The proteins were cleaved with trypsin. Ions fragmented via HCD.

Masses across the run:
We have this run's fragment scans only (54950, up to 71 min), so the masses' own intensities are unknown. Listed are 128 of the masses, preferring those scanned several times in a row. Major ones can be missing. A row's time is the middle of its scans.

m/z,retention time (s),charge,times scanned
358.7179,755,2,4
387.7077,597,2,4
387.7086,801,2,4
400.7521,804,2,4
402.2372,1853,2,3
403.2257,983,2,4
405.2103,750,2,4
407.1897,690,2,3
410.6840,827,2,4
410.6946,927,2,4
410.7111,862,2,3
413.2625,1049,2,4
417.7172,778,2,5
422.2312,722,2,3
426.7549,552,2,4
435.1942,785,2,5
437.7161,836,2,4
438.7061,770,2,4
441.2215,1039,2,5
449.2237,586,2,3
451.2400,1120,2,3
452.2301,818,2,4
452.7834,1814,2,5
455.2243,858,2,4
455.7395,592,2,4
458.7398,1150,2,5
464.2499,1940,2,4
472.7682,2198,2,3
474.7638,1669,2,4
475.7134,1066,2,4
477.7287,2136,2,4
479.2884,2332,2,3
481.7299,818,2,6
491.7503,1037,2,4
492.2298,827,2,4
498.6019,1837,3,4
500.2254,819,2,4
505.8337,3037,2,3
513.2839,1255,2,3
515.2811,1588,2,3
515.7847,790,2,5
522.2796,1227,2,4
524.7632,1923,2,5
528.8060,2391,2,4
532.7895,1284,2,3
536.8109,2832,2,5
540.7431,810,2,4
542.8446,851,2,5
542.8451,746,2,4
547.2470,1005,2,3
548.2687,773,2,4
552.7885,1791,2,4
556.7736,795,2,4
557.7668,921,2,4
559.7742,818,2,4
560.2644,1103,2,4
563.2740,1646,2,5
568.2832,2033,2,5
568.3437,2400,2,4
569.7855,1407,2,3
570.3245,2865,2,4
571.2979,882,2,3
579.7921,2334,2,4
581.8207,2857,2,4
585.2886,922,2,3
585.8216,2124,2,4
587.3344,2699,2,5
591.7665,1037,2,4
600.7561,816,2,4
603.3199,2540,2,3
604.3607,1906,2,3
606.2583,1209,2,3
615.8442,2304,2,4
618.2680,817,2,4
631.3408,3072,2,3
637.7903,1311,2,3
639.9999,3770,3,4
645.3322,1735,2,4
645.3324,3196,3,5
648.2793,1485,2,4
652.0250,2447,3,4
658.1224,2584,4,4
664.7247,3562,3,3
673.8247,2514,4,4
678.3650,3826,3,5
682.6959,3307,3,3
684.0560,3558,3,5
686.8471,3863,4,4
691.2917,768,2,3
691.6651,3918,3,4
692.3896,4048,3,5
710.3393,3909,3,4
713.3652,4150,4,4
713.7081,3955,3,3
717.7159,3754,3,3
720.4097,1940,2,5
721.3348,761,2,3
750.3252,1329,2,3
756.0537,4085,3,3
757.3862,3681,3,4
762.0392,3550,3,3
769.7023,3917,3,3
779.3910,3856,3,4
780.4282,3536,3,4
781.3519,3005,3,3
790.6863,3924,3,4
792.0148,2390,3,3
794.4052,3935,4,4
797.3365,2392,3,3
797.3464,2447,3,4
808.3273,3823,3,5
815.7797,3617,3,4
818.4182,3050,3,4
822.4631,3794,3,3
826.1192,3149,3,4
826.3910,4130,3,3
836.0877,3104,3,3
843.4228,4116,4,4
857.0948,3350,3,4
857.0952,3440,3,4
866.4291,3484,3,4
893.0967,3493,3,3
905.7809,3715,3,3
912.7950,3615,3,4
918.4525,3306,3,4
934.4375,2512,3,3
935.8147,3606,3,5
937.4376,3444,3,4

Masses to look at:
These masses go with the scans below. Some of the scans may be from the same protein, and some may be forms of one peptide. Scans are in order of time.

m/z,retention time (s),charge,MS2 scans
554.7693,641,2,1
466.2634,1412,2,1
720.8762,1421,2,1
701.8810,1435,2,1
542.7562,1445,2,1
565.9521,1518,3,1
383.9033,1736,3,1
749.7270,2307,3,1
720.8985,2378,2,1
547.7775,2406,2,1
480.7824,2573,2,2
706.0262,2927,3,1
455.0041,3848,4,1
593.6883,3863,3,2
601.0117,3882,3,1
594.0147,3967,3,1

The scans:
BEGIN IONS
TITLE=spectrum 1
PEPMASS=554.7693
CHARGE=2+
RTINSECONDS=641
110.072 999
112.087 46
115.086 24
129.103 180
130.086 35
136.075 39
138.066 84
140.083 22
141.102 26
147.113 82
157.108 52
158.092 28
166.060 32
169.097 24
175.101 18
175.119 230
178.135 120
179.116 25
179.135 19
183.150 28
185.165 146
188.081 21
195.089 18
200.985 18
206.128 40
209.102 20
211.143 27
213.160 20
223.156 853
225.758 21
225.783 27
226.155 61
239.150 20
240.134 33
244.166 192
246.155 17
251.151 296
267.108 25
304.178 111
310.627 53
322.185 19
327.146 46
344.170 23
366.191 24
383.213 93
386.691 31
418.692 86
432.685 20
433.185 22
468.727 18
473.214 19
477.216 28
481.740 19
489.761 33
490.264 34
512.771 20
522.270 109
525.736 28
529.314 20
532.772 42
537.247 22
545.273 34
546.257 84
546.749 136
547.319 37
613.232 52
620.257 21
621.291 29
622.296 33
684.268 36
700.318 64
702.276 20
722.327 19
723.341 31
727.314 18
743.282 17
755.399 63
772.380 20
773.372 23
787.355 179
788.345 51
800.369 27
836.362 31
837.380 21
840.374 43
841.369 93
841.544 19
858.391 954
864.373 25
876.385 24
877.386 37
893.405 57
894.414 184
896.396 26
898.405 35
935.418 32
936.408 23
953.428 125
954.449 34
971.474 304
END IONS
Suggested sequence: HIASGMEHAR - 99%
Fragment assignments: {"H immonium": 110.072, "R-NH3 immonium": 112.087, "y1-H2O": 157.108, "y1-NH3": 158.092, "y1": 175.119, "internal-HA": 209.102, "a2": 223.156, "y2": 246.155, "b2": 251.151, "internal-EH": 267.108, "b3-H2O": 304.178, "b3": 322.185, "y3-NH3": 366.191, "y3": 383.213, "parent-NH3 2+": 546.257, "y6": 700.318, "y7": 787.355, "y8-H2O": 840.374, "y8-NH3": 841.369, "y8": 858.391, "y9-NH3": 954.449, "y9": 971.474}

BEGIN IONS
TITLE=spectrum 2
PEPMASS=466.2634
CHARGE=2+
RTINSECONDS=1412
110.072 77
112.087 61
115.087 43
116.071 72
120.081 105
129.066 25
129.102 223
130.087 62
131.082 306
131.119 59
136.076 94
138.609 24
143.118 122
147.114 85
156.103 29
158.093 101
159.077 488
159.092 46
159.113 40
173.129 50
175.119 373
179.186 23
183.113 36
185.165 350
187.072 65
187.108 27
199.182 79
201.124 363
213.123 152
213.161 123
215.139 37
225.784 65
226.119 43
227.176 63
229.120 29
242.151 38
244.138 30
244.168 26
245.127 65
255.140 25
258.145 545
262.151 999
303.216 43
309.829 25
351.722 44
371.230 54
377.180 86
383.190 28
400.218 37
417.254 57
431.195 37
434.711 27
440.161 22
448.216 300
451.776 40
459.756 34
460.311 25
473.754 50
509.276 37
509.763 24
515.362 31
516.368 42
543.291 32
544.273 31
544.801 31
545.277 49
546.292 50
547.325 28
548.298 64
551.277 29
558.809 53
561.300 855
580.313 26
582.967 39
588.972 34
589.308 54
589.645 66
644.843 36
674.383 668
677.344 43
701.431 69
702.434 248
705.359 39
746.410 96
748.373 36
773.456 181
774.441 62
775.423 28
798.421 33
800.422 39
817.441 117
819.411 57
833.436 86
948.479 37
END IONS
Suggested sequence: SAVIIADSR - 99%
Fragment assignments: {"R-NH3 immonium": 112.087, "a2": 131.082, "y1-NH3": 158.093, "b2": 159.077, "y1": 175.119, "internal-VI-CO": 185.165, "internal-AD": 187.072, "internal-II-CO": 199.182, "internal-VI": 213.161, "internal-II": 227.176, "y2-H2O": 244.138, "y2-NH3": 245.127, "b3": 258.145, "y2": 262.151, "b4": 371.230, "y3": 377.180, "y4": 448.216, "y5-H2O": 543.291, "y5-NH3": 544.273, "y5": 561.300, "y6": 674.383, "y7": 773.456}

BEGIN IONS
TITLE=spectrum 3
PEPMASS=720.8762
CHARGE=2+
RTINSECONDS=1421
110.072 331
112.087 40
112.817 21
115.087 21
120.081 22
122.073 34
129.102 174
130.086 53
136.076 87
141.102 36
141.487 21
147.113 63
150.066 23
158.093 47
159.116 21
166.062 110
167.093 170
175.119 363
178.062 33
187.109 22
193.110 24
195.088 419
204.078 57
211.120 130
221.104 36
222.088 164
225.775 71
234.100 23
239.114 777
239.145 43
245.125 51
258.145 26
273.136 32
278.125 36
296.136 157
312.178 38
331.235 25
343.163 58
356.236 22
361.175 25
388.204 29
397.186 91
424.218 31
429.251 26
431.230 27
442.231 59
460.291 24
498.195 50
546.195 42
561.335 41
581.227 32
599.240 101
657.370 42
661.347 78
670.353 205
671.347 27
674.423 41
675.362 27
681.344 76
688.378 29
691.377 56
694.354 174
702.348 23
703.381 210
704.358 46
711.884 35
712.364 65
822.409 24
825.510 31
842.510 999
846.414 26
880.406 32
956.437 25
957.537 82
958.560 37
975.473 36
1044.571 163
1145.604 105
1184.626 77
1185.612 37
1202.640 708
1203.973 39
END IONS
Suggested sequence: THGTSDPALTSVVR - 99%
Fragment assignments: {"H immonium": 110.072, "R-NH3 immonium": 112.087, "y1-NH3": 158.093, "internal-HG-CO": 167.093, "y1": 175.119, "internal-SV": 187.109, "internal-HG": 195.088, "a2": 211.120, "b2-H2O": 221.104, "b2": 239.114, "b3-H2O": 278.125, "b3": 296.136, "b4": 397.186, "y4": 460.291, "y5": 561.335, "b6-H2O": 581.227, "b6": 599.240, "y13-H2O 2+": 661.347, "y13 2+": 670.353, "y6": 674.423, "parent-NH3 2+": 712.364, "y8": 842.510, "y9": 957.537, "y10": 1044.571, "y12-H2O": 1184.626, "y12-NH3": 1185.612, "y12": 1202.640}

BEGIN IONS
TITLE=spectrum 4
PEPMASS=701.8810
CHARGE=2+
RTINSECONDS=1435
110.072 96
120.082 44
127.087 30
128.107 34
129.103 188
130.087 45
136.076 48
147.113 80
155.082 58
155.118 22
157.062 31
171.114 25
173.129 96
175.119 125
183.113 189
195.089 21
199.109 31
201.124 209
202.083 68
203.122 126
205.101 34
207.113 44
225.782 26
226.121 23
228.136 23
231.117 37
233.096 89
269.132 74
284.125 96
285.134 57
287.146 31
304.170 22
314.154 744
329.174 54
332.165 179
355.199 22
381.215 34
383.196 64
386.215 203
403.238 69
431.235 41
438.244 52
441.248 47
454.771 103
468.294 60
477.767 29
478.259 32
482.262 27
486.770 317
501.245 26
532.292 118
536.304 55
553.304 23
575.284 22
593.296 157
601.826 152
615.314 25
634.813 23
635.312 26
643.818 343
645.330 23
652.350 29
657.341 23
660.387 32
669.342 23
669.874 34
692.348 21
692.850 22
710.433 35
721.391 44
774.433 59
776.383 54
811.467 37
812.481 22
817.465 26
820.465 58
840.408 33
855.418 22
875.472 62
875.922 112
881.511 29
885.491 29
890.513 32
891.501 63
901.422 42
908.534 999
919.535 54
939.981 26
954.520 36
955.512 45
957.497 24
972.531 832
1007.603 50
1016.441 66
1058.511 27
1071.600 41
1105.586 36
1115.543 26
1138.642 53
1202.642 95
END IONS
Suggested sequence: VTMVPTNKPM[+15.9949]IR - 99%
Fragment assignments: {"internal-PT-CO": 171.114, "a2": 173.129, "y1": 175.119, "b2-H2O": 183.113, "internal-PT": 199.109, "b2": 201.124, "internal-MV-CO": 203.122, "internal-TM-CO": 205.101, "internal-MV": 231.117, "internal-TM": 233.096, "a3": 304.170, "b3-H2O": 314.154, "b3": 332.165, "a4": 403.238, "b4": 431.235, "y7 2+": 438.244, "internal-PTNK": 441.248, "y8-CH4SO 2+": 454.771, "y4-CH4SO": 468.294, "y8-H2O 2+": 477.767, "y8-NH3 2+": 478.259, "y8 2+": 486.770, "y4": 532.292, "y9 2+": 536.304, "y10 2+": 601.826, "y11 2+": 652.350, "y5": 660.387, "y6-CH4SO": 710.433, "y6": 774.433, "y7": 875.472, "y8-CH4SO": 908.534, "y8-H2O": 954.520, "y8-NH3": 955.512, "y8": 972.531, "y9-CH4SO": 1007.603, "y9": 1071.600, "y10-CH4SO": 1138.642, "y10": 1202.642}
Probably co-isolated: SNPGEVVKPDSFK (2+, m/z 702.36): y1 147.113, b2 202.083, y3 381.215, y5 593.296, y6 721.391, y10 1105.586

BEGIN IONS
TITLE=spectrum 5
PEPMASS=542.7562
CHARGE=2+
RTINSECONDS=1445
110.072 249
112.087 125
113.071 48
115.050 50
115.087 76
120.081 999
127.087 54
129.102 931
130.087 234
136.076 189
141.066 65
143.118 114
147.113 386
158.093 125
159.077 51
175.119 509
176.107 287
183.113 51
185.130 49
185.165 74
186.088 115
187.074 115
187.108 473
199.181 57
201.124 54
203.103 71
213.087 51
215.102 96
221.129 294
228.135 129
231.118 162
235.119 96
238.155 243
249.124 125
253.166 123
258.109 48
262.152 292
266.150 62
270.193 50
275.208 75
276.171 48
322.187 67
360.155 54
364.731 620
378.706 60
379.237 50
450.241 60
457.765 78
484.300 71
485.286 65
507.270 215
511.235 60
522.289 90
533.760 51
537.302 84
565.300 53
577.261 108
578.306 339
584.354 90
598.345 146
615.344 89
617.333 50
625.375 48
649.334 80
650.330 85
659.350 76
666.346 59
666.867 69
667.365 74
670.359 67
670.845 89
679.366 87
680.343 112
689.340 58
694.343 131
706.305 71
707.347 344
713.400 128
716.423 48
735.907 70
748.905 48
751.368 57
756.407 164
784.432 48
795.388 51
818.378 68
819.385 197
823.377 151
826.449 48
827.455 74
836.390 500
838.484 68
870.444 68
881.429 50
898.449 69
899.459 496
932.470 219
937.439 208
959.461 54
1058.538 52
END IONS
Suggested sequence: FTEEAGQFR - 99%
Fragment assignments: {"R-NH3 immonium": 112.087, "F immonium": 120.081, "y1-NH3": 158.093, "y1": 175.119, "a2": 221.129, "b2": 249.124, "internal-EAG": 258.109, "y2": 322.187, "b3-H2O": 360.155, "y3": 450.241, "y4": 507.270, "parent-H2O 2+": 533.760, "y5": 578.306, "y6-H2O": 689.340, "y6": 707.347, "y7-H2O": 818.378, "y7": 836.390, "y8": 937.439}

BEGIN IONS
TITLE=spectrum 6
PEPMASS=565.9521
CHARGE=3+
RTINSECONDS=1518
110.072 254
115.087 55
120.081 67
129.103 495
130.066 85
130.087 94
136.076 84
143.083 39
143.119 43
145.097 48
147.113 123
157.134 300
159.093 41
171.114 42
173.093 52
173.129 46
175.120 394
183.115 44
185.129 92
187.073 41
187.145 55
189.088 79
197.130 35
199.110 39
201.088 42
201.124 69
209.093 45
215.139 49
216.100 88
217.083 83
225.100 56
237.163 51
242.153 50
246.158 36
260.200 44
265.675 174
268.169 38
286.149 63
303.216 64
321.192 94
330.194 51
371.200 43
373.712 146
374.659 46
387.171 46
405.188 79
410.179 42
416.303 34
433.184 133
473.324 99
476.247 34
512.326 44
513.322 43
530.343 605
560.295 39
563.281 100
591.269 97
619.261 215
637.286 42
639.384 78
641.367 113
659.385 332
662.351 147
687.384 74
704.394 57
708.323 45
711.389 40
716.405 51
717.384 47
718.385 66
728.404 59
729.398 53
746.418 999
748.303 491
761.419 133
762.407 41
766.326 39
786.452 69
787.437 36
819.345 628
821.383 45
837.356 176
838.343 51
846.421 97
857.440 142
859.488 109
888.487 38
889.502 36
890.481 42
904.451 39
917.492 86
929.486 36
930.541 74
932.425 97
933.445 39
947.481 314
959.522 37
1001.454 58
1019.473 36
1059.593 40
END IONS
Suggested sequence: EPSHWEAISEGGLKR - 99%
Fragment assignments: {"H immonium": 110.072, "internal-GL-CO": 143.119, "internal-AI-CO": 157.134, "W immonium": 159.093, "internal-GL": 171.114, "internal-EA-CO": 173.093, "internal-IS-CO": 173.129, "y1": 175.120, "internal-IS-H2O": 183.115, "internal-AI": 185.129, "internal-EG": 187.073, "internal-SE-CO": 189.088, "a2": 199.110, "internal-EA": 201.088, "internal-IS": 201.124, "b2-H2O": 209.093, "internal-SE": 217.083, "internal-SH": 225.100, "y4 2+": 237.163, "y5 2+": 265.675, "y2": 303.216, "y6-H2O 2+": 321.192, "y6 2+": 330.194, "y7 2+": 373.712, "b6-H2O 2+": 374.659, "b7-H2O 2+": 410.179, "y3": 416.303, "b4-H2O": 433.184, "y4": 473.324, "y5-NH3": 513.322, "y5": 530.343, "b5-H2O": 619.261, "y6-H2O": 641.367, "y6": 659.385, "y7-H2O": 728.404, "y7-NH3": 729.398, "y7": 746.418, "b6-H2O": 748.303, "b6": 766.326, "b7-H2O": 819.345, "b7": 837.356, "y8": 859.488, "y9": 930.541, "b8-H2O": 932.425, "b9-H2O": 1019.473, "y10": 1059.593}

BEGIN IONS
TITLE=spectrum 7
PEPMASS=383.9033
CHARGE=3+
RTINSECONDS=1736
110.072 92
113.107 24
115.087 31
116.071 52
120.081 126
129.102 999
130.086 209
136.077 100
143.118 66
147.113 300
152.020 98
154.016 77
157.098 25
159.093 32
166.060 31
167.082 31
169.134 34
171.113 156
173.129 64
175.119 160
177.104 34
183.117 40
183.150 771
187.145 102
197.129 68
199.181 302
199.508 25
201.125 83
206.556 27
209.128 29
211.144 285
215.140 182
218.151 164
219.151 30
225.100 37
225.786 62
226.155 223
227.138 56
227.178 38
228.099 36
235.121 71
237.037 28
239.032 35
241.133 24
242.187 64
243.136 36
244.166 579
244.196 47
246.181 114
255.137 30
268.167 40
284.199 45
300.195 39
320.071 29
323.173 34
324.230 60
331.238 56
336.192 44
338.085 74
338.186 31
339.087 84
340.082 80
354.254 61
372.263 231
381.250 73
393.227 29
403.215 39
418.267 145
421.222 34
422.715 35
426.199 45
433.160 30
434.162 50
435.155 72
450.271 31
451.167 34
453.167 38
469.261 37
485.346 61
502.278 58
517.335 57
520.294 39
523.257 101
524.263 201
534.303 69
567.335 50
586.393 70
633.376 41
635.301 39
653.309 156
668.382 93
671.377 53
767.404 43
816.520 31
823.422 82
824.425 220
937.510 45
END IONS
Suggested sequence: VPHSVLVSLAK - 99%
Fragment assignments: {"H immonium": 110.072, "y1-H2O": 129.102, "y1-NH3": 130.086, "y1": 147.113, "a2": 169.134, "b2": 197.129, "y2-NH3": 201.125, "y2": 218.151, "y3": 331.238, "a4": 393.227, "b4-H2O": 403.215, "y4": 418.267, "b4": 421.222, "b5-H2O": 502.278, "y5": 517.335, "b5": 520.294, "b6": 633.376, "y8": 816.520}

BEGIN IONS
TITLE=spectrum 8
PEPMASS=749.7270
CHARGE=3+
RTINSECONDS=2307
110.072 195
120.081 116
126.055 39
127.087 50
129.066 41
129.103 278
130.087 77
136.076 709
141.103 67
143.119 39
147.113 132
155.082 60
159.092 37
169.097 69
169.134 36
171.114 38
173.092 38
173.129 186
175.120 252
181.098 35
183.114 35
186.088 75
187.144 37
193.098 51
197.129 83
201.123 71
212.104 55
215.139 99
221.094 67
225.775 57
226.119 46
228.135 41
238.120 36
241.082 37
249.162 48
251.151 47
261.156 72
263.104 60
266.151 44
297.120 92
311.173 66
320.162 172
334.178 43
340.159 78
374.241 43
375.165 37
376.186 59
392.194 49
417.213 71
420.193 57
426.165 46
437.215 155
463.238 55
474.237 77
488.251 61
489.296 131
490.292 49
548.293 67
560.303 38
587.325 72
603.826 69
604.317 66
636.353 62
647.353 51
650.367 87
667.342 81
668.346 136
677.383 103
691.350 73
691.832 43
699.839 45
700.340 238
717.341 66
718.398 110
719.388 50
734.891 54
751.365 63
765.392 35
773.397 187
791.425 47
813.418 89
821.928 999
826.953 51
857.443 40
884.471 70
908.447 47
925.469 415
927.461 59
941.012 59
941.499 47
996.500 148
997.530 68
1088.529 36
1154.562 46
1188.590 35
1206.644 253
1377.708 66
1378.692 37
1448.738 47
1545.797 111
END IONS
Suggested sequence: VGYLTAPPAGNPLAPHSDWKR - 99%
Fragment assignments: {"H immonium": 110.072, "internal-AG": 129.066, "a2": 129.103, "Y immonium": 136.076, "internal-AP-CO": 141.103, "internal-TA-H2O": 155.082, "W immonium": 159.092, "internal-AP": 169.097, "internal-TA": 173.092, "y1": 175.120, "internal-LT-CO": 187.144, "internal-GY-CO": 193.098, "internal-LT-H2O": 197.129, "internal-NP": 212.104, "internal-LT": 215.139, "internal-GY": 221.094, "internal-PAG": 226.119, "internal-APP": 266.151, "b3": 320.162, "internal-GYL": 334.178, "internal-PPAGN": 437.215, "y7 2+": 463.238, "y3": 489.296, "b6-H2O": 587.325, "y10 2+": 603.826, "y4": 604.317, "y5": 691.350, "y14 2+": 773.397, "b17-H2O 2+": 813.418, "y15 2+": 821.928, "y16 2+": 857.443, "y7-NH3": 908.447, "y7": 925.469, "y8": 996.500, "y10": 1206.644, "y12": 1377.708, "y13": 1448.738, "y14": 1545.797}

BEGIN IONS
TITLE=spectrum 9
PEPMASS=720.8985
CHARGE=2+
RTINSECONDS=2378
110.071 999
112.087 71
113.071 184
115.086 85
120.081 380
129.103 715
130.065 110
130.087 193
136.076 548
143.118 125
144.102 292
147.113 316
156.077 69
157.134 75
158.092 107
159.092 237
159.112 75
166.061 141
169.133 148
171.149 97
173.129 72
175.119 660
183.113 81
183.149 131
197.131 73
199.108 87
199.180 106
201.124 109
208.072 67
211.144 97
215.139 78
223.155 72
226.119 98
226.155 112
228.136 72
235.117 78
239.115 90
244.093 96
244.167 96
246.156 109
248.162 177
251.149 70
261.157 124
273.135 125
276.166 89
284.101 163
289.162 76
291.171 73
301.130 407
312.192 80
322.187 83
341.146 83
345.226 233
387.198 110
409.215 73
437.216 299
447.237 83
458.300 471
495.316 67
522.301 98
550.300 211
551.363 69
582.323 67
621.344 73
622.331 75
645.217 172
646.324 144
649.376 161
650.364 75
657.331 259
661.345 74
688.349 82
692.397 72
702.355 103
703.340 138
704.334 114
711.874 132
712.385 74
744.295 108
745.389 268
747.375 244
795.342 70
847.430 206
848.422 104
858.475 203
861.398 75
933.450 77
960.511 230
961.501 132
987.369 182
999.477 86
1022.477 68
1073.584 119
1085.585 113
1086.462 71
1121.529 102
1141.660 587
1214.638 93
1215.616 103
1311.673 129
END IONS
Suggested sequence: KPENLLGALEEAR selected as M+1 - 90%
Fragment assignments: {"R-NH3 immonium": 112.087, "y1-NH3": 158.092, "y1": 175.119, "b2": 226.155, "y2": 246.156, "b5": 582.323, "y6": 688.349, "parent-NH3 2+": 711.874, "y7": 745.389, "y8": 858.475, "y10": 1085.585, "y11": 1214.638, "y12": 1311.673}

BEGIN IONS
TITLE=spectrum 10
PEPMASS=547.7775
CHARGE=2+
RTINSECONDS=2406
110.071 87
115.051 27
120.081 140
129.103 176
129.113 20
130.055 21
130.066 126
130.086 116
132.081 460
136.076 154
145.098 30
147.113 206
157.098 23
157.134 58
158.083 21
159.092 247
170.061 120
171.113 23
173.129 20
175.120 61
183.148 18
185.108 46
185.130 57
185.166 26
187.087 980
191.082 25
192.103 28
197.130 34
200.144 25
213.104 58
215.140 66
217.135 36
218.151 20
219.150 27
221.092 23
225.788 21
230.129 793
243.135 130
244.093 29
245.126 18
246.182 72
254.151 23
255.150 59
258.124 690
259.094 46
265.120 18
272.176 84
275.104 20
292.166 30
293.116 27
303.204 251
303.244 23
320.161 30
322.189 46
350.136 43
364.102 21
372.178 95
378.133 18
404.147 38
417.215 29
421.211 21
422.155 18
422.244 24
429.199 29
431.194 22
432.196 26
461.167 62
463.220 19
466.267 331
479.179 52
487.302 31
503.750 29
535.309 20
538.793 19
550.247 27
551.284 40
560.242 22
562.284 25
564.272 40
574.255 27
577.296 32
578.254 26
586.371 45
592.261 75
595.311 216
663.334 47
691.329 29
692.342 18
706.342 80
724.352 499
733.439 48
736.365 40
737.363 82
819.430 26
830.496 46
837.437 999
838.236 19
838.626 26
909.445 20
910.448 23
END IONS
Suggested sequence: AWLEEYGVK - 99%
Fragment assignments: {"y1-H2O": 129.103, "y1-NH3": 130.086, "Y immonium": 136.076, "y1": 147.113, "internal-GV": 157.098, "W immonium": 159.092, "internal-LE-CO": 215.140, "internal-YG": 221.092, "a2": 230.129, "internal-LE": 243.135, "y2": 246.182, "b2": 258.124, "internal-EE": 259.094, "internal-EY-CO": 265.120, "internal-EY-H2O": 275.104, "internal-EY": 293.116, "y3": 303.204, "internal-YGV": 320.161, "internal-EYG": 350.136, "internal-LEE": 372.178, "internal-EEY-H2O": 404.147, "internal-EEY": 422.155, "y4": 466.267, "internal-EEYG": 479.179, "y8-NH3 2+": 503.750, "y5-H2O": 577.296, "y5": 595.311, "y6-H2O": 706.342, "y6": 724.352, "y7-H2O": 819.430, "y7": 837.437}

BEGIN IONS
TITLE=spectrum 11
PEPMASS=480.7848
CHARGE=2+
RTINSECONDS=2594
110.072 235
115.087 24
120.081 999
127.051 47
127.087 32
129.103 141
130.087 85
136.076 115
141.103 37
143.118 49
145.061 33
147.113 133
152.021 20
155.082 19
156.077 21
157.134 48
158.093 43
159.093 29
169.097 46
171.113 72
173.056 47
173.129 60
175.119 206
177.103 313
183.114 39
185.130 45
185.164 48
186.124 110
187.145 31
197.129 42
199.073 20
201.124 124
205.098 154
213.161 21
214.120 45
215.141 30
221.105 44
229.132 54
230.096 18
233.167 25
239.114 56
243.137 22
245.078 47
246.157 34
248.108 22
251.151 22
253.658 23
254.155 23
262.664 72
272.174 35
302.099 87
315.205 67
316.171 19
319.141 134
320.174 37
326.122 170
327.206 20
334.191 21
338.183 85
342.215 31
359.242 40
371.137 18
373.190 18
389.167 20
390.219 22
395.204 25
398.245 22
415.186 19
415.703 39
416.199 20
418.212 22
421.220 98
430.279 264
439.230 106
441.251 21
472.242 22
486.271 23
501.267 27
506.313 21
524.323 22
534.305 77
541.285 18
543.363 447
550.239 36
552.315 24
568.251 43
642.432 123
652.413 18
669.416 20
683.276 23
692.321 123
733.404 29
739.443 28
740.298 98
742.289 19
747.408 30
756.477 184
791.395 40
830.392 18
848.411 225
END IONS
Suggested sequence: GFNVIAIAR - 99%
Fragment assignments: {"F immonium": 120.081, "internal-IA-CO": 157.134, "y1-NH3": 158.093, "y1": 175.119, "a2": 177.103, "internal-IA": 185.130, "internal-VI-CO": 185.164, "internal-NV-CO": 186.124, "b2": 205.098, "internal-VI": 213.161, "internal-NV": 214.120, "y2-NH3": 229.132, "y2": 246.157, "b3": 319.141, "internal-NVI": 327.206, "y3-NH3": 342.215, "y3": 359.242, "b4": 418.212, "y4": 430.279, "y5": 543.363, "y6": 642.432, "y7-NH3": 739.443, "y7": 756.477}

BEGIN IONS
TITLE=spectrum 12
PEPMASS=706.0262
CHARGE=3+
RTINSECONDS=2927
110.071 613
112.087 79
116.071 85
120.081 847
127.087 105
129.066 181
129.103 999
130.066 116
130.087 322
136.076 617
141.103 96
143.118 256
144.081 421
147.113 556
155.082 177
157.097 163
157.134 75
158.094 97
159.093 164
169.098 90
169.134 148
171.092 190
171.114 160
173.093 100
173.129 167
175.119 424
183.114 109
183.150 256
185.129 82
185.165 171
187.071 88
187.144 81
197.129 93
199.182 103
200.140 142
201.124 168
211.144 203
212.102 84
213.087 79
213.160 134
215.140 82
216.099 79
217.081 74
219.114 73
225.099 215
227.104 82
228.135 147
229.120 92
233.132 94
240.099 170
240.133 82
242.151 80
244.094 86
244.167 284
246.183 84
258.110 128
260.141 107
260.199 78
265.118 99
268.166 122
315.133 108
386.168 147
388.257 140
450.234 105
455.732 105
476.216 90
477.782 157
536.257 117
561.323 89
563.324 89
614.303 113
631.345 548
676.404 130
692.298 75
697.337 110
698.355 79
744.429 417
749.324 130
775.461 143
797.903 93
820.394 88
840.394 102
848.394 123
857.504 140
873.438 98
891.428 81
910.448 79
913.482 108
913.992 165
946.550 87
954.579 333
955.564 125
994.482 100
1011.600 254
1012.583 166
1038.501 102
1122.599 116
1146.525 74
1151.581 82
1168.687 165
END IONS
Suggested sequence: VGDGFSEGVEQGPLINEAAVK - 99%
Fragment assignments: {"F immonium": 120.081, "a2": 129.103, "y1-NH3": 130.087, "y1": 147.113, "b2": 157.097, "internal-AAV": 242.151, "y2": 246.183, "internal-GPL": 268.166, "internal-EQG": 315.133, "internal-NEAA": 386.168, "y4": 388.257, "b5": 476.216, "y9 2+": 477.782, "y11-H2O 2+": 561.323, "y6-NH3": 614.303, "y6": 631.345, "b7": 692.298, "y7": 744.429, "b8": 749.324, "b9": 848.394, "y8": 857.504, "y9": 954.579, "y10": 1011.600, "y11-NH3": 1122.599}

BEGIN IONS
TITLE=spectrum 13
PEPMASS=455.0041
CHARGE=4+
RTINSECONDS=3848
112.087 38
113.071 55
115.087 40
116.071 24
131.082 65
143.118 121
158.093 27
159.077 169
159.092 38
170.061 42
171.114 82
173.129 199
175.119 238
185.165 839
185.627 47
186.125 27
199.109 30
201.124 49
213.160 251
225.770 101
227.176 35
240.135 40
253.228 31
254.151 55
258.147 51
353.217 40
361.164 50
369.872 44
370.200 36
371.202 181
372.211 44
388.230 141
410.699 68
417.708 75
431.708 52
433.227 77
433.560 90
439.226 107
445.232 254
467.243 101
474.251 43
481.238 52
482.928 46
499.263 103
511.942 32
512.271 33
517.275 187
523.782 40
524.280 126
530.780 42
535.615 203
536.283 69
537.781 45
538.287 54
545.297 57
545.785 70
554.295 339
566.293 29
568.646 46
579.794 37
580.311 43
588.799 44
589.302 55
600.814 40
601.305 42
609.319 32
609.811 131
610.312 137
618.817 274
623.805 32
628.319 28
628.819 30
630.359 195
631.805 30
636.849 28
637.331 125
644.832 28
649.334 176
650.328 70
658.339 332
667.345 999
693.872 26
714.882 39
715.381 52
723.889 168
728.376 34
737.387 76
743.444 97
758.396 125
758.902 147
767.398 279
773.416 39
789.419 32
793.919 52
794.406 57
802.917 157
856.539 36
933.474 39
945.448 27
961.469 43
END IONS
Suggested sequence: LVASLPEGGVLLLENVR and a potassium ion in place of a proton (+37.956 Da), position not fixed by the fragments - 90%
Fragment assignments: {"R-NH3 immonium": 112.087, "internal-AS-CO": 131.082, "internal-VA-CO": 143.118, "y1-NH3": 158.093, "internal-AS": 159.077, "internal-VA": 171.114, "internal-SL-CO": 173.129, "y1": 175.119, "a2": 185.165, "internal-SL": 201.124, "b2": 213.160, "internal-LL": 227.176, "b4-H2O": 353.217, "y3-NH3": 371.202, "y3": 388.230, "y4-H2O": 499.263, "y4": 517.275, "y11-H2O 2+": 609.811, "y11-NH3 2+": 610.312, "y11 2+": 618.817, "y5": 630.359, "y12-H2O 2+": 658.339, "y12 2+": 667.345, "y13-H2O 2+": 714.882, "y13-NH3 2+": 715.381, "y13 2+": 723.889, "y6": 743.444, "y14-H2O 2+": 758.396, "y14-NH3 2+": 758.902, "y14 2+": 767.398, "y15-H2O 2+": 793.919, "y15-NH3 2+": 794.406, "y15 2+": 802.917, "y7": 856.539, "a10": 933.474, "b10": 961.469}

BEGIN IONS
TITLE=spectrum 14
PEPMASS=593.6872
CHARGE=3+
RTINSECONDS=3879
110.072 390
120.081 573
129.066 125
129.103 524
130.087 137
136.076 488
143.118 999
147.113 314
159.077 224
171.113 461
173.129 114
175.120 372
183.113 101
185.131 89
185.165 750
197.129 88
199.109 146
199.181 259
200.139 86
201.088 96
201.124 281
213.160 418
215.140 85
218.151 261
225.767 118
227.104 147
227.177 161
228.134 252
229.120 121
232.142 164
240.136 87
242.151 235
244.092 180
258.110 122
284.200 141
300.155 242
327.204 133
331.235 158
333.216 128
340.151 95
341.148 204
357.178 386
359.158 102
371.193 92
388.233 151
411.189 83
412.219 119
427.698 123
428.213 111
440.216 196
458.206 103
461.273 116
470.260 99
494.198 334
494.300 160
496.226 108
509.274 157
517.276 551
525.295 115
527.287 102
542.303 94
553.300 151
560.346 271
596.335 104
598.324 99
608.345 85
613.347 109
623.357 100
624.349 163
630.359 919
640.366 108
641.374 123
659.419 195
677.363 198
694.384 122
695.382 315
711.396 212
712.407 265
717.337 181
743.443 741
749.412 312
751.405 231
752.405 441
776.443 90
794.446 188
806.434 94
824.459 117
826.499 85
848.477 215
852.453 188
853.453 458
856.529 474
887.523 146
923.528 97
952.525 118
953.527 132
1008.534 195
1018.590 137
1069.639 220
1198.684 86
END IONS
Against scan 13, this peptide measures about 37.95 Da lighter. Recurring here: that scan's b2, y1, y3, y4, y5, y6 and y7. Moved by the same mass: scan 13's b10 to 923.528.
Suggested sequence: LVASLPEGGVLLLENVR - 90%
Fragment assignments: {"y1": 175.120, "a2": 185.165, "b2": 213.160, "internal-EGG": 244.092, "b3": 284.200, "internal-GGVL": 327.204, "internal-PEGG": 341.148, "internal-LEN": 357.178, "y3": 388.233, "internal-PEGGV": 440.216, "internal-LLEN": 470.260, "y4": 517.276, "internal-PEGGVL": 553.300, "y5": 630.359, "y6": 743.443, "b9": 824.459, "y7": 856.529, "b10": 923.528, "b11-H2O": 1018.590, "y10": 1069.639, "y11": 1198.684}
Probably co-isolated: AVLQDIAIVTGAEYLAK (3+, m/z 592.34): y1 147.113, b2 171.113, y2 218.151, y3 331.235, y4 494.300, b5 527.287, b6 640.366, y6 694.384, y7 751.405, y8 852.453

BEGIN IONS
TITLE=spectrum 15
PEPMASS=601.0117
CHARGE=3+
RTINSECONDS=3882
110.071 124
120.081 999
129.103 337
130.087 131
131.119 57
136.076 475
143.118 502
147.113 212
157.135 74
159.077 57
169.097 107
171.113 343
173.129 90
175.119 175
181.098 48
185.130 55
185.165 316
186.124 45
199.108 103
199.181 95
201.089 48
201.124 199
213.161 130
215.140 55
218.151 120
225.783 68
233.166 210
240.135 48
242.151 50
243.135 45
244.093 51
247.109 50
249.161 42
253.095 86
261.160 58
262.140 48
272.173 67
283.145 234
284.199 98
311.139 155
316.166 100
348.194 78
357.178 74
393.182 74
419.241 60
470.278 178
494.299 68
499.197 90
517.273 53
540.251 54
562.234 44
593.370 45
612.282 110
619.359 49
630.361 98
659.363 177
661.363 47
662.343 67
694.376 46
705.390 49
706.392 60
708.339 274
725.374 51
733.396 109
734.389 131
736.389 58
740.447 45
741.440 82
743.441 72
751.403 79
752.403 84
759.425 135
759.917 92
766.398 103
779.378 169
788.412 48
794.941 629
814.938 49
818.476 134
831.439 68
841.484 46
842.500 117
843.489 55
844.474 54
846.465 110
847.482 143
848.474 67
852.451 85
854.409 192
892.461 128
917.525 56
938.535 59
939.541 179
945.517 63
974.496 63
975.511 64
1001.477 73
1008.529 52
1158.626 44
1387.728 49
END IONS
Compared with scan 14, this peptide measures about 21.97 Da heavier. Shared peaks include that scan's b2, b3, y1, y4, y5 and y6. Shifted by that mass: that scan's b10 to 945.517.
Suggested sequence: LVASLPEGGVLLLENVR plus a sodium ion in place of a proton (+21.982 Da), site not determined - 90%
Fragment assignments: {"y1": 175.119, "a2": 185.165, "b2": 213.161, "b3": 284.199, "y4": 517.273, "y5": 630.361, "y12 2+": 659.363, "y6": 743.441, "y14 2+": 759.425, "y15 2+": 794.941, "y16 2+": 844.474, "b10": 945.517}

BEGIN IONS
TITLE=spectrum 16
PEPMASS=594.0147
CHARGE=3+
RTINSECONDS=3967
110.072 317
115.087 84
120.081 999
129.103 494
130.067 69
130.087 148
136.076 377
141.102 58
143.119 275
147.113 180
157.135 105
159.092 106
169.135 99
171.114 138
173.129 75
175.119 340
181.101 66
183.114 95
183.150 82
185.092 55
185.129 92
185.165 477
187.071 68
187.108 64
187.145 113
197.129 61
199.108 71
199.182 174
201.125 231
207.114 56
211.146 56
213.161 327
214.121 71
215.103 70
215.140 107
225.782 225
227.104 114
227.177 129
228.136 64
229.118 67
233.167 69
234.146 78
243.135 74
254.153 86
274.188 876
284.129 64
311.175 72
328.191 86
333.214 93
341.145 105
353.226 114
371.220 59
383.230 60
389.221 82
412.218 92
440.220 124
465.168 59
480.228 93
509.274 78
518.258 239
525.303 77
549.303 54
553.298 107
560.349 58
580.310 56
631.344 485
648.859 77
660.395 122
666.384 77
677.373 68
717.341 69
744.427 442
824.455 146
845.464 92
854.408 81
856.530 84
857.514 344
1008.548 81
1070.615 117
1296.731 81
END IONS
Against scan 14, this peptide measures about 0.98 Da heavier. The peaks in common include that scan's b2, b9 and y1. Moved by the same mass: that scan's y3 to 389.221, y4 to 518.258, y5 to 631.344, y6 to 744.427, y7 to 857.514.
Suggested sequence: LVASLPEGGVLLLEN[+0.9840]VR - 99%
Fragment assignments: {"y1": 175.119, "a2": 185.165, "b2": 213.161, "internal-GGV": 214.121, "y2": 274.188, "internal-PEGG": 341.145, "y3": 389.221, "y4": 518.258, "internal-PEGGVL": 553.298, "y5": 631.344, "y12 2+": 648.859, "y6": 744.427, "b9": 824.455, "y7": 857.514, "y10": 1070.615, "y12": 1296.731}

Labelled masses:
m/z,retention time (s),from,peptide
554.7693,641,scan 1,HIASGMEHAR
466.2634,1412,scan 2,SAVIIADSR
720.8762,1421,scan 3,THGTSDPALTSVVR
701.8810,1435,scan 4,VTMVPTNKPM[+15.9949]IR
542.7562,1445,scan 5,FTEEAGQFR
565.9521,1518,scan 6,EPSHWEAISEGGLKR
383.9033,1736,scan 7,VPHSVLVSLAK
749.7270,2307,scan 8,VGYLTAPPAGNPLAPHSDWKR
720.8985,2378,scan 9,KPENLLGALEEAR selected as M+1
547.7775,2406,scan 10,AWLEEYGVK
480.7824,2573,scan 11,GFNVIAIAR
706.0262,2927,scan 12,VGDGFSEGVEQGPLINEAAVK
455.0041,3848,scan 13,LVASLPEGGVLLLENVR + a potassium ion in place of a proton (+37.956 Da) (site open)
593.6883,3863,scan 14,LVASLPEGGVLLLENVR
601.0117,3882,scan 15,LVASLPEGGVLLLENVR with a sodium ion in place of a proton (+21.982 Da) (unlocalised)
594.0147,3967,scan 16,LVASLPEGGVLLLEN[+0.9840]VR